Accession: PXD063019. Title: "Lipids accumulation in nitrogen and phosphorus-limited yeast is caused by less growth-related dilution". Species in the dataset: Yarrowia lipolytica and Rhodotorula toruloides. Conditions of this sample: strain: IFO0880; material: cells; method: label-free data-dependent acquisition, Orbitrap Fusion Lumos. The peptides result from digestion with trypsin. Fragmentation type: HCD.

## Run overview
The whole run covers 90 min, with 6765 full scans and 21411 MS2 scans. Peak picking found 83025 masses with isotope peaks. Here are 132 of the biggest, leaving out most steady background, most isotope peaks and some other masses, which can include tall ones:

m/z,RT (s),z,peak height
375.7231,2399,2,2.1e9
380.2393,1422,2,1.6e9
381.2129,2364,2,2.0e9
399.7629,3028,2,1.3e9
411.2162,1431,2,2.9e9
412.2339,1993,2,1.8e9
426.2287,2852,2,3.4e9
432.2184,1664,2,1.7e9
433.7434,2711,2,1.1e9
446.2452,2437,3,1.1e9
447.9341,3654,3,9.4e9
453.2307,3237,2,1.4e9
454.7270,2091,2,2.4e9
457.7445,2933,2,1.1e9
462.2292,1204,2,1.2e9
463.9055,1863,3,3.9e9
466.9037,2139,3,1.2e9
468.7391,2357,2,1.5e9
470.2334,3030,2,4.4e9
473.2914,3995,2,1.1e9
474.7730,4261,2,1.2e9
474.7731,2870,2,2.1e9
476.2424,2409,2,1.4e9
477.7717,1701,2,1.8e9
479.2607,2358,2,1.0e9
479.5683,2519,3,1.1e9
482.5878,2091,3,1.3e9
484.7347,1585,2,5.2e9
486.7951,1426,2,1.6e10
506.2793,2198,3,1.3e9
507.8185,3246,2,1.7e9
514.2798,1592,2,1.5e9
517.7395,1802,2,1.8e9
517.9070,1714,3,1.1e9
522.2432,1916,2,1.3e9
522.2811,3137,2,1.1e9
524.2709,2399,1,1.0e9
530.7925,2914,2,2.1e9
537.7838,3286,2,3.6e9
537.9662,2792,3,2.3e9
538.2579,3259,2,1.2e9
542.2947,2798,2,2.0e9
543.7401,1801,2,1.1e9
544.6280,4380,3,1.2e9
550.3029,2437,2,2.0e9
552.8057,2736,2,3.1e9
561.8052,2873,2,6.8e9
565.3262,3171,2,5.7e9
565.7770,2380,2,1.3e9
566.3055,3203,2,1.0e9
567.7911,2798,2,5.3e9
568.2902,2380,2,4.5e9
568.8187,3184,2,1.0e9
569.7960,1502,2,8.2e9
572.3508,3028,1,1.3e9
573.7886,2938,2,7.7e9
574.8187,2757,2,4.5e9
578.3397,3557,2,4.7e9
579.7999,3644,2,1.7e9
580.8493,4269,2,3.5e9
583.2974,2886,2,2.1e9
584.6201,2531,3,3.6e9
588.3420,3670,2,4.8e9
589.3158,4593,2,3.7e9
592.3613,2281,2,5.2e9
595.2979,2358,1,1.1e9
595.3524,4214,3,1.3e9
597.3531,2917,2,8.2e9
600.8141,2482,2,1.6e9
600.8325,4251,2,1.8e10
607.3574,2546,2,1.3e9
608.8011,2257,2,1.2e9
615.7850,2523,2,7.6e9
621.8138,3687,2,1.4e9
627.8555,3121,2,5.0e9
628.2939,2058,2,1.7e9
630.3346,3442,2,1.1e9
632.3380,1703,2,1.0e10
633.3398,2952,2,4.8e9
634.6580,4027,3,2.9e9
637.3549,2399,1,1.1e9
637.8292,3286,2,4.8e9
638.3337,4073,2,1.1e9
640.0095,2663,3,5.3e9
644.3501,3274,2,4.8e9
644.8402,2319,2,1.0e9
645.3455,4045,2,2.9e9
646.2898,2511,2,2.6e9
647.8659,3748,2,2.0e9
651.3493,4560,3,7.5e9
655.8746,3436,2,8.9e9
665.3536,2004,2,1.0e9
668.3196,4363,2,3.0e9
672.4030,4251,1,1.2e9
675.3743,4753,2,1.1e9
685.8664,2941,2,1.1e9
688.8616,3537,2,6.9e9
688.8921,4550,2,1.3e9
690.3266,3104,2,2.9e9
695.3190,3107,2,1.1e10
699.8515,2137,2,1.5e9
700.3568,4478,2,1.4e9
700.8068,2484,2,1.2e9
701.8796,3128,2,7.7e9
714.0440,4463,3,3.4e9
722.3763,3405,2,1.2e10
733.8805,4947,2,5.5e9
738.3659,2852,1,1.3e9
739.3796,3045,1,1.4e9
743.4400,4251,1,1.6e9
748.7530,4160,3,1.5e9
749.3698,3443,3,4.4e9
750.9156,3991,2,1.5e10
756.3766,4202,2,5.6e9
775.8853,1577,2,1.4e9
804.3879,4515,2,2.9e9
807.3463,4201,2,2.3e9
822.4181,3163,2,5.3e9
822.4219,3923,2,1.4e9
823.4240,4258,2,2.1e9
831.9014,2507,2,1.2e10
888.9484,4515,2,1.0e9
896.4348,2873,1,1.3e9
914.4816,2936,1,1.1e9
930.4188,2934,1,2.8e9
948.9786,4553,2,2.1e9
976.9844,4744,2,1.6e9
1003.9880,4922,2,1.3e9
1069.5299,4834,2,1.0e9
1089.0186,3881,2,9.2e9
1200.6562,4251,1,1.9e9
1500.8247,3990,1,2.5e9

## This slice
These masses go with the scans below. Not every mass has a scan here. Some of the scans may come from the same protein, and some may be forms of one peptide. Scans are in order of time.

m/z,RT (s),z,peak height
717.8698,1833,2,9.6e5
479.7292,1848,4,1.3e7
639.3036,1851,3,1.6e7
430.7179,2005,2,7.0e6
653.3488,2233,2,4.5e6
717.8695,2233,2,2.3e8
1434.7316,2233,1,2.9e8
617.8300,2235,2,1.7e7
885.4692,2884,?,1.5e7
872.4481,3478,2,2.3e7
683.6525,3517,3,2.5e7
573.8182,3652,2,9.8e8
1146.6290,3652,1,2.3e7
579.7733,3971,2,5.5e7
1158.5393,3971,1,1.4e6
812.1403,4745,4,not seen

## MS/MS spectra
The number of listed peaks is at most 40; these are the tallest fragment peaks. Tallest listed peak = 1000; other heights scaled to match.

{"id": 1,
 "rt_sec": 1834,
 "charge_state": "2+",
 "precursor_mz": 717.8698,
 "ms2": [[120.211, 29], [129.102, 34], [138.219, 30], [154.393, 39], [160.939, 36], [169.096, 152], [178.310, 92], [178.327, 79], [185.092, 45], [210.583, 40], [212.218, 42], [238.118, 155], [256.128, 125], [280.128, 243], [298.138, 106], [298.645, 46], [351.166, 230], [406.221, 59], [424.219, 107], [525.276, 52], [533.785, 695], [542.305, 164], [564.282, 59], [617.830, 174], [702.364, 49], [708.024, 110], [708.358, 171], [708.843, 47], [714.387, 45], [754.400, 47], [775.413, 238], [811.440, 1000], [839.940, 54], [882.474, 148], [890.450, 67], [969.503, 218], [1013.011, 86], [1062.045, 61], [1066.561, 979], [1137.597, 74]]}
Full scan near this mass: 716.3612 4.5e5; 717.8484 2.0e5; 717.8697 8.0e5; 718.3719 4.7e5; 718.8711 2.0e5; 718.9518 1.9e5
Peak annotations:
m/z 542.305: y5
m/z 714.387: y7 +AT
m/z 811.440: y8 +P
m/z 406.221: y8 2+
m/z 882.474: y9 +A
m/z 969.503: y10 +S
m/z 1066.561: y11 +P
m/z 533.785: y11 2+
m/z 1137.597: y12 +A
m/z 617.830: y13 2+ +P
m/z 298.138: b3 +[Acetyl]-SAP
m/z 525.276: y5-NH3
m/z 280.128: b3-H2O
m/z 351.166: b4-H2O
m/z 169.096: AP internal
m/z 185.092: PS internal
m/z 238.118: APS-H2O internal
m/z 256.128: APS internal
m/z 424.219: PAPSA internal
Peptide: [Acetyl]-SAPAPSAPATPAQAR - very high

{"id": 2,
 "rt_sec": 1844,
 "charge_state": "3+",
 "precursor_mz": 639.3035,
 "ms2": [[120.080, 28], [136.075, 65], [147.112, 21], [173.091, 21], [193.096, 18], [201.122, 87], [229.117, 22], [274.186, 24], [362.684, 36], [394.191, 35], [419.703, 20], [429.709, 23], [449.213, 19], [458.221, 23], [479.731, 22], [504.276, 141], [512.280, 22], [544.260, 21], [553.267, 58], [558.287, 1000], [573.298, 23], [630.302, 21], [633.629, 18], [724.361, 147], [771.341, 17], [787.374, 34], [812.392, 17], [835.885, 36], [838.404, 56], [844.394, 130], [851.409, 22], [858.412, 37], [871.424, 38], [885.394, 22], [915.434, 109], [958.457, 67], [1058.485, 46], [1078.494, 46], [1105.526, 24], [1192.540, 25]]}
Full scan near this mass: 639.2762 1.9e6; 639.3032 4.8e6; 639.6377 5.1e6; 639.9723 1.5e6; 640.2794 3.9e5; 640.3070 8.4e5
Peak annotations:
m/z 147.112: y1 +K
m/z 512.280: y4 +HVE
m/z 724.361: y6 +PD
m/z 362.684: y6 2+
m/z 838.404: y7 +N
m/z 419.703: y7 2+
m/z 1058.485: y9 +GY
m/z 844.394: y15 2+
m/z 229.117: b2 +DL
m/z 787.374: b7
m/z 394.191: b7 2+
m/z 858.412: b8 +A
m/z 429.709: b8 2+
m/z 915.434: b9 +G
m/z 458.221: b9 2+
m/z 1078.494: b10 +Y
m/z 1192.540: b11 +N
m/z 771.341: b14 2+ +PDH
m/z 885.394: b16 2+ +VE
m/z 812.392: y15-CH4SO 2+
m/z 835.885: y15-NH3 2+
m/z 449.213: b9-H2O 2+
m/z 201.122: a2
m/z 633.629: parent-NH3 3+
m/z 136.075: Imm-Y
Peptide: DLSRPM[Oxidation]AAGYNPDHVEK - very high

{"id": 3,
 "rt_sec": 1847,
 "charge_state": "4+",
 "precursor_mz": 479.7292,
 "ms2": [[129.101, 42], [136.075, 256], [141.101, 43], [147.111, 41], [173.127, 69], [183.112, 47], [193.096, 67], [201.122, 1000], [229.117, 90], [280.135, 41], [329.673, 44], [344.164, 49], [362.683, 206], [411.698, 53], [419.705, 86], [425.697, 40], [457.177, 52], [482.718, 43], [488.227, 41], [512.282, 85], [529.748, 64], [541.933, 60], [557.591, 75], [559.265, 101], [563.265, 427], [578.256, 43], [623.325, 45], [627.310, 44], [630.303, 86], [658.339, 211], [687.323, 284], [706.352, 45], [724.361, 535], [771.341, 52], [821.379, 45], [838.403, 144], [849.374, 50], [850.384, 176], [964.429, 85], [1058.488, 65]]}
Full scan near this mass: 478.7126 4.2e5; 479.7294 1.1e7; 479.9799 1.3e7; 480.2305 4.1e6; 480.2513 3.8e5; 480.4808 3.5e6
The same neutral mass as scan 2, at another charge and at about the same time. Recurring here: scan 2's b14 2+, y1, y4, y6, y6 2+, y7, y7 2+ and y9.
Peak annotations:
m/z 147.111: y1 +K
m/z 512.282: y4 +HVE
m/z 627.310: y5 +D
m/z 724.361: y6 +P
m/z 362.683: y6 2+
m/z 838.403: y7 +N
m/z 419.705: y7 2+
m/z 1058.488: y9 +GY
m/z 529.748: y9 2+
m/z 563.265: y15 3+
m/z 229.117: b2 +DL
m/z 771.341: b14 2+
m/z 129.101: y1-H2O
m/z 706.352: y6-H2O
m/z 821.379: y7-NH3
m/z 201.122: a2
m/z 488.227: SRPM[Oxidation] internal
m/z 578.256: PDHVE internal
m/z 136.075: Imm-Y
Peptide: DLSRPM[Oxidation]AAGYNPDHVEK - very high

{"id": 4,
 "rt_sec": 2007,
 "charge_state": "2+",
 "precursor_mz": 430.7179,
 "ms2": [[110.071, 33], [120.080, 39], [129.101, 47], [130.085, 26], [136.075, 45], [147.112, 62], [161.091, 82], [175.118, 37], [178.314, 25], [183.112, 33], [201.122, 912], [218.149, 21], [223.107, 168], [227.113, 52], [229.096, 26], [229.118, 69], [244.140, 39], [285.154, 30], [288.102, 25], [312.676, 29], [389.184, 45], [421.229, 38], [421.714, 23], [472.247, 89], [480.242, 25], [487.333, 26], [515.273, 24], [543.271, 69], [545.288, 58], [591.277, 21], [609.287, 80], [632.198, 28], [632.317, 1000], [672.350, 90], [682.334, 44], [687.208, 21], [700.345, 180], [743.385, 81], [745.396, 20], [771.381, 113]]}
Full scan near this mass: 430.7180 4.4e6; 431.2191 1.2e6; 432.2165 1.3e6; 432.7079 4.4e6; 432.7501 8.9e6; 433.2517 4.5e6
Peak annotations:
m/z 161.091: y2 +AA
m/z 389.184: y4 +PM
m/z 545.288: y5 +R
m/z 632.317: y6 +S
m/z 745.396: y7 +L
m/z 229.118: b2 +DL
m/z 472.247: b4 +SR
m/z 285.154: b5 2+ +P
m/z 700.345: b6 +M
m/z 771.381: b7 +A
m/z 682.334: b6-H2O
m/z 201.122: a2
m/z 672.350: a6
m/z 743.385: a7
m/z 421.714: parent-H2O 2+
m/z 244.140: SR internal
Peptide: DLSRPMAA - very high

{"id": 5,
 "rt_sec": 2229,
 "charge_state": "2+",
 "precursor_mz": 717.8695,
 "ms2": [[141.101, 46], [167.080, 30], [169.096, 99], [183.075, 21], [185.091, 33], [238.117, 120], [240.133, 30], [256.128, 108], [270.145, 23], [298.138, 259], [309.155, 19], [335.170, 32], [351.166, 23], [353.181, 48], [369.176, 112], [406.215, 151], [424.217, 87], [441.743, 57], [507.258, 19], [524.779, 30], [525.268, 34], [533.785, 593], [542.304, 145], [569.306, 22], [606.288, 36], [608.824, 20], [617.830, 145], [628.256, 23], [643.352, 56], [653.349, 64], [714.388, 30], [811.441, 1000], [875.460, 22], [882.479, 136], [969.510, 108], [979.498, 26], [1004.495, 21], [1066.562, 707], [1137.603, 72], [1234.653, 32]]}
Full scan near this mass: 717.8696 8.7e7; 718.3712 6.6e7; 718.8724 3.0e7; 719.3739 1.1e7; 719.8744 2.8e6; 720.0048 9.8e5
The same precursor as scan 1, but 7 min later. The peaks in common include scan 1's y7, y8, y9, y10, y11, y11 2+, y12 and y13 2+.
Peak annotations:
m/z 542.304: y5
m/z 643.352: y6 +T
m/z 714.388: y7 +A
m/z 811.441: y8 +P
m/z 882.479: y9 +A
m/z 441.743: y9 2+
m/z 969.510: y10 +S
m/z 1066.562: y11 +P
m/z 533.785: y11 2+
m/z 1137.603: y12 +A
m/z 569.306: y12 2+
m/z 1234.653: y13 +P
m/z 617.830: y13 2+
m/z 653.349: y14 2+ +A
m/z 298.138: b3 +[Acetyl]-SAP
m/z 369.176: b4 +A
m/z 524.779: y11-H2O 2+
m/z 608.824: y13-H2O 2+
m/z 183.075: b2-H2O
m/z 351.166: b4-H2O
m/z 606.288: b7-H2O
m/z 270.145: a3
m/z 141.101: AP-CO internal
m/z 167.080: PS-H2O internal
m/z 169.096: AP internal
m/z 185.091: PS internal
m/z 238.117: APS-H2O internal
m/z 240.133: APA internal
m/z 256.128: APS internal
m/z 353.181: PAPS internal
m/z 424.217: PAPSA internal
m/z 525.268: PSAPAT internal
Peptide: [Acetyl]-SAPAPSAPATPAQAR - very high

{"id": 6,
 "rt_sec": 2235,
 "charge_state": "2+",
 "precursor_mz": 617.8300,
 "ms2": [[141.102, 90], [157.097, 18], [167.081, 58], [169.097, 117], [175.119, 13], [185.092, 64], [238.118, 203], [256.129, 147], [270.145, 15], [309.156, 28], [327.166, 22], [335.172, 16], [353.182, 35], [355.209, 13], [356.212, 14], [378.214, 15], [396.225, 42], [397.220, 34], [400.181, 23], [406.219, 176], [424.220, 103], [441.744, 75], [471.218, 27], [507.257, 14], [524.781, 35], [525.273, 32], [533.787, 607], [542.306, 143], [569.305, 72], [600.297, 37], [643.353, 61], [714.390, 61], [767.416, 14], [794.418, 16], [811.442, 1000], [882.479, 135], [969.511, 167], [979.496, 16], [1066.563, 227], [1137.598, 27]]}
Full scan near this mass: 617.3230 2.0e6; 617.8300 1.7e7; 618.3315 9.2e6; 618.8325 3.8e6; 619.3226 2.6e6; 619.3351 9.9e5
Relative to scan 5, this peptide measures about 200.08 Da lighter. The two peak together, so the shorter may have broken off the longer in the ion source. Recurring here: that scan's y8, y9, y9 2+, y10, y11, y11 2+, y12 and y12 2+. Shifted by that mass: that scan's b4 to 169.097 (b2 here).
Peak annotations:
m/z 175.119: y1 +R
m/z 542.306: y5
m/z 643.353: y6 +T
m/z 714.390: y7 +A
m/z 811.442: y8 +P
m/z 882.479: y9 +A
m/z 441.744: y9 2+
m/z 969.511: y10 +S
m/z 1066.563: y11 +P
m/z 533.787: y11 2+
m/z 1137.598: y12 +A
m/z 569.305: y12 2+
m/z 169.097: b2 +PA
m/z 353.182: b4 +PS
m/z 424.220: b5 +A
m/z 525.273: y5-NH3
m/z 794.418: y8-NH3
m/z 397.220: y8-H2O 2+
m/z 524.781: y11-H2O 2+
m/z 335.172: b4-H2O
m/z 141.102: a2
m/z 396.225: a5
m/z 157.097: PS-CO internal
m/z 167.081: PS-H2O internal
m/z 185.092: PS internal
m/z 238.118: APS-H2O internal
m/z 256.129: APS internal
m/z 270.145: PAT internal
m/z 327.166: APSA internal
Peptide: PAPSAPATPAQAR - very high

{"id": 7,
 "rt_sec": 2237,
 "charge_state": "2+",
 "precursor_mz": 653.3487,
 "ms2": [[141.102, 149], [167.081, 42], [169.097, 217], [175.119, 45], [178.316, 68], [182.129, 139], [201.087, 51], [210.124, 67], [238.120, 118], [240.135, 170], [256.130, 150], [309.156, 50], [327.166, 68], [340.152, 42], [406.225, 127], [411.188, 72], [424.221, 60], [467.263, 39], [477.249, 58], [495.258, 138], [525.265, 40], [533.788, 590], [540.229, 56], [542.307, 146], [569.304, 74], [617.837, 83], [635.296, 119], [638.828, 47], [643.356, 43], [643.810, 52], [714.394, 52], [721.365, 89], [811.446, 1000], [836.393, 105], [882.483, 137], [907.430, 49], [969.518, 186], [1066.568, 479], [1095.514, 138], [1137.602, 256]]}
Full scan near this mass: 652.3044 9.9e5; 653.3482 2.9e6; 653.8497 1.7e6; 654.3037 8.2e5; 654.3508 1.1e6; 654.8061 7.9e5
Relative to scan 6, this peptide measures about 71.04 Da heavier. The two peak together, so the shorter may have broken off the longer in the ion source. The peaks in common include scan 6's y7, y8, y9, y10, y11, y11 2+, y12 and y12 2+. Moved by the same mass: scan 6's b2 to 240.135 (b3 here), b4 to 424.221 (b5 here), b5 to 495.258 (b6 here).
Peak annotations:
m/z 175.119: y1 +R
m/z 542.307: y5
m/z 643.356: y6 +T
m/z 714.394: y7 +A
m/z 811.446: y8 +P
m/z 406.225: y8 2+
m/z 882.483: y9 +A
m/z 969.518: y10 +S
m/z 1066.568: y11 +P
m/z 533.788: y11 2+
m/z 1137.602: y12 +A
m/z 569.304: y12 2+
m/z 617.837: y13 2+ +P
m/z 169.097: b2 +AP
m/z 240.135: b3 +A
m/z 424.221: b5 +PS
m/z 495.258: b6 +A
m/z 477.249: b6-H2O
m/z 141.102: a2
m/z 467.263: a6
m/z 238.120: APS-H2O internal
m/z 256.130: APS internal
m/z 327.166: APSA internal
Peptide: APAPSAPATPAQAR - very high

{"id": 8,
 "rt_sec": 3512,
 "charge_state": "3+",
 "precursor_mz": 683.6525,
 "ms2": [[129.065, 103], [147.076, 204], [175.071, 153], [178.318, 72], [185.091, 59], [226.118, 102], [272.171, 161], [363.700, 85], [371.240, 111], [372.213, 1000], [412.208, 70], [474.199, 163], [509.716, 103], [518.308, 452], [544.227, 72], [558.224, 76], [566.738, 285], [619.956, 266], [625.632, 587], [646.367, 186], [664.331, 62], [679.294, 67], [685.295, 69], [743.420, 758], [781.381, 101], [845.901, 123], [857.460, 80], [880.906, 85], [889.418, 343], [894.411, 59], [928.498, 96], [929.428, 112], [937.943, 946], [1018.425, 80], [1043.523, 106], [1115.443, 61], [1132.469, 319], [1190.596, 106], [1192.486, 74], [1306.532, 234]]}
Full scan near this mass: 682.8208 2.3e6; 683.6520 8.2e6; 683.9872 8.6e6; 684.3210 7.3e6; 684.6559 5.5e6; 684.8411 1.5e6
Peak annotations:
m/z 272.171: y2 +PR
m/z 371.240: y3 +V
m/z 518.308: y4 +F
m/z 646.367: y5 +Q
m/z 743.420: y6 +P
m/z 372.213: y6 2+
m/z 857.460: y7 +N
m/z 928.498: y8 +A
m/z 1043.523: y9 +D
m/z 1190.596: y10 +F
m/z 664.331: y11 2+ +H
m/z 781.381: y13 2+ +FS
m/z 845.901: y14 2+ +E
m/z 889.418: y15 2+ +S
m/z 937.943: y16 2+ +P
m/z 625.632: y16 3+
m/z 175.071: b2 +SS
m/z 1192.486: b11
m/z 1306.532: b12 +N
m/z 363.700: y6-NH3 2+
m/z 880.906: y15-NH3 2+
m/z 929.428: y16-NH3 2+
m/z 147.076: a2
m/z 185.091: SP internal
m/z 226.118: PQ internal
m/z 685.295: PSEFSH internal
Peptide: SSPSEFSHFDANPQFVPR - very high

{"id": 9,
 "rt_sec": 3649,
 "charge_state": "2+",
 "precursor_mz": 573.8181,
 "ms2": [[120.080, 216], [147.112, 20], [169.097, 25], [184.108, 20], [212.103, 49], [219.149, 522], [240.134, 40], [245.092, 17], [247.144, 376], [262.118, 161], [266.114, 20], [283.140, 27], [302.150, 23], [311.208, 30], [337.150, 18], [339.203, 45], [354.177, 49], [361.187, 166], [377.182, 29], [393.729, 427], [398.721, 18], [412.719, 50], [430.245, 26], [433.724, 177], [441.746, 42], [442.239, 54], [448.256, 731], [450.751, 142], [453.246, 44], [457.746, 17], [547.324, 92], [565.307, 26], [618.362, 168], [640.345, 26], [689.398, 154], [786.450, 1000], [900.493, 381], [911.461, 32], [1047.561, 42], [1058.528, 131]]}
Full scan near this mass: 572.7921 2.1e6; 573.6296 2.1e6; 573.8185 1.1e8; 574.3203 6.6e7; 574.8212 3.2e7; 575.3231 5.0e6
Peak annotations:
m/z 147.112: y1 +K
m/z 448.256: y4 +PGF
m/z 547.324: y5 +V
m/z 618.362: y6 +A
m/z 689.398: y7 +A
m/z 786.450: y8 +P
m/z 393.729: y8 2+
m/z 900.493: y9 +N
m/z 450.751: y9 2+
m/z 1047.561: y10 +F
m/z 247.144: b2 +VF
m/z 361.187: b3 +N
m/z 430.245: y4-H2O
m/z 442.239: y9-NH3 2+
m/z 219.149: a2
m/z 565.307: parent-NH3 2+
m/z 169.097: PA internal
m/z 184.108: NP-CO internal
m/z 212.103: NP internal
m/z 240.134: PAA internal
m/z 262.118: FN internal
m/z 283.140: NPA internal
m/z 302.150: PGF internal
m/z 339.203: PAAV internal
m/z 354.177: NPAA internal
m/z 120.080: Imm-F
Peptide: VFNPAAVPGFK - very high

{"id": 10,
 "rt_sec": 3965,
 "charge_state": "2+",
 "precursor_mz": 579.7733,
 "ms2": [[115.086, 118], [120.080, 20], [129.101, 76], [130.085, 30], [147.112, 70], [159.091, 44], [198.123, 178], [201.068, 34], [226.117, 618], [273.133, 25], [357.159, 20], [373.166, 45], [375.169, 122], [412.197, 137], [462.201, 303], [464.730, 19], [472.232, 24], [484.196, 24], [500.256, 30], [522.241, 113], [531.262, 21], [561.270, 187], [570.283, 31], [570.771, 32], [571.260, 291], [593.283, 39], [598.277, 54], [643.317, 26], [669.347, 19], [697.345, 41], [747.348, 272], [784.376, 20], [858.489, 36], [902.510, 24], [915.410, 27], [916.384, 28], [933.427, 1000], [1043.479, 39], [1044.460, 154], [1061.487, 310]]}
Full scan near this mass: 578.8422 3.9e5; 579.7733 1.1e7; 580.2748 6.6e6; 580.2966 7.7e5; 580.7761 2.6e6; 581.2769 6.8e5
Peak annotations:
m/z 147.112: y1 +K
m/z 375.169: y2 +C[Nethylmaleimide]
m/z 462.201: y3 +S
m/z 561.270: y4 +V
m/z 747.348: y5 +W
m/z 933.427: y6 +W
m/z 1061.487: y7 +Q
m/z 226.117: b2 +PQ
m/z 412.197: b3 +W
m/z 598.277: b4 +W
m/z 697.345: b5 +V
m/z 784.376: b6 +S
m/z 129.101: y1-H2O
m/z 130.085: y1-NH3
m/z 357.159: y2-H2O
m/z 915.410: y6-H2O
m/z 1043.479: y7-H2O
m/z 1044.460: y7-NH3
m/z 522.241: y7-H2O 2+
m/z 198.123: a2
m/z 570.283: a4
m/z 669.347: a5
m/z 570.771: parent-H2O 2+
m/z 571.260: parent-NH3 2+
m/z 373.166: WW internal
m/z 472.232: WWV internal
m/z 159.091: Imm-W
Peptide: PQWWVSC[Nethylmaleimide]K - very high

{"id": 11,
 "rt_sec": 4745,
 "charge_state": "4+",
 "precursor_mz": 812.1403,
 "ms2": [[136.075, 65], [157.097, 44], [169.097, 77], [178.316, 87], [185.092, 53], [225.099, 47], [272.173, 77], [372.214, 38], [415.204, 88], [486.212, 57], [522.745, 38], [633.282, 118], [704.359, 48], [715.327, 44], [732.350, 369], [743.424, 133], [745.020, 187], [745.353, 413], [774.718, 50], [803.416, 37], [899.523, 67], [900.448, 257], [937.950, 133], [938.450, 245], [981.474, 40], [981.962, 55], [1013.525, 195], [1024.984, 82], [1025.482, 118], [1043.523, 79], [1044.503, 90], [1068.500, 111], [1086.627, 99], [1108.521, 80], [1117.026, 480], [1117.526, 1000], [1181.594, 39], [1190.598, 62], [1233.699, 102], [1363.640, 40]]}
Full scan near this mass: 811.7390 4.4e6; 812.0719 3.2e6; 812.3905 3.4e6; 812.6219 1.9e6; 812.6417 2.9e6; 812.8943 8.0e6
Relative to scan 8, the neutral mass is about 1196.60 Da heavier. The peaks in common include scan 8's y2, y6, y6 2+, y9, y10 and y16 2+.
Peak annotations:
m/z 272.173: y2 +PR
m/z 743.424: y6
m/z 372.214: y6 2+
m/z 1043.523: y9 +DAN
m/z 1190.598: y10 +F
m/z 937.950: y16 2+
m/z 981.474: y17 2+ +S
m/z 1024.984: y18 2+ +S
m/z 1068.500: y19 2+ +S
m/z 1117.026: y20 2+ +P
m/z 745.020: y20 3+
m/z 225.099: b2 +SH
m/z 486.212: b4 +NF
m/z 633.282: b5 +F
m/z 732.350: b6 +V
m/z 415.204: b7 2+ +P
m/z 900.448: b8 +A
m/z 1013.525: b9 +I
m/z 1108.521: y20-NH3 2+
m/z 715.327: b6-NH3
m/z 704.359: a6
m/z 157.097: PS-CO internal
m/z 169.097: PA internal
m/z 185.092: PS internal
m/z 745.353: y20 3+ isotope
m/z 938.450: y16 2+ isotope
m/z 1025.482: y18 2+ isotope
m/z 1117.526: y20 2+ isotope
Peptide: SHNFFVPAIPSSSPSEFSHFDANPQFVPR - very high

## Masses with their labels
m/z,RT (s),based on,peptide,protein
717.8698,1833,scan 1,[Acetyl]-SAPAPSAPATPAQAR,MICOS complex subunit MIC10 (A0A061B6T0)
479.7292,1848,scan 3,DLSRPM[Oxidation]AAGYNPDHVEK,"Valine--tRNA ligase, mitochondrial (A0A2T0A3L0)"
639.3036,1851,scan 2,DLSRPM[Oxidation]AAGYNPDHVEK,"Valine--tRNA ligase, mitochondrial (A0A2T0A3L0)"
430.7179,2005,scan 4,DLSRPMAA,"Valine--tRNA ligase, mitochondrial (A0A2T0A3L0)"
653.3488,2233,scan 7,APAPSAPATPAQAR,MICOS complex subunit MIC10 (A0A061B6T0)
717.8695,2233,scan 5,[Acetyl]-SAPAPSAPATPAQAR,MICOS complex subunit MIC10 (A0A061B6T0)
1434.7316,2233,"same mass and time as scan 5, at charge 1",[Acetyl]-SAPAPSAPATPAQAR,MICOS complex subunit MIC10 (A0A061B6T0)
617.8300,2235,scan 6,PAPSAPATPAQAR,MICOS complex subunit MIC10 (A0A061B6T0)
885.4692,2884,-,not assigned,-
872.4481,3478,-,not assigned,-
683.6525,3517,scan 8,SSPSEFSHFDANPQFVPR,"Valine--tRNA ligase, mitochondrial (A0A2T0A3L0)"
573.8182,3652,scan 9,VFNPAAVPGFK,MICOS complex subunit MIC10 (A0A061B6T0)
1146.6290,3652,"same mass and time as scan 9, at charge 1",VFNPAAVPGFK,MICOS complex subunit MIC10 (A0A061B6T0)
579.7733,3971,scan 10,PQWWVSC[Nethylmaleimide]K,"Valine--tRNA ligase, mitochondrial (A0A2T0A3L0)"
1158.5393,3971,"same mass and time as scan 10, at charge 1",PQWWVSC[Nethylmaleimide]K,"Valine--tRNA ligase, mitochondrial (A0A2T0A3L0)"
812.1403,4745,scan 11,SHNFFVPAIPSSSPSEFSHFDANPQFVPR,"Valine--tRNA ligase, mitochondrial (A0A2T0A3L0)"

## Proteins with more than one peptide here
- Scans 1, 5, 6, 7 and 9: 4 peptides of MICOS complex subunit MIC10 (RHTO0S_11e02564g, A0A061B6T0). These scans cover residues 2-16 and 76-86 of its 195 residues.
- Scans 2, 3, 4, 8, 10 and 11: 5 peptides of Valine--tRNA ligase, mitochondrial (AAT19DRAFT_16528, A0A2T0A3L0). These scans cover residues 134-150, 158-186 and 544-551 of its 1129 residues.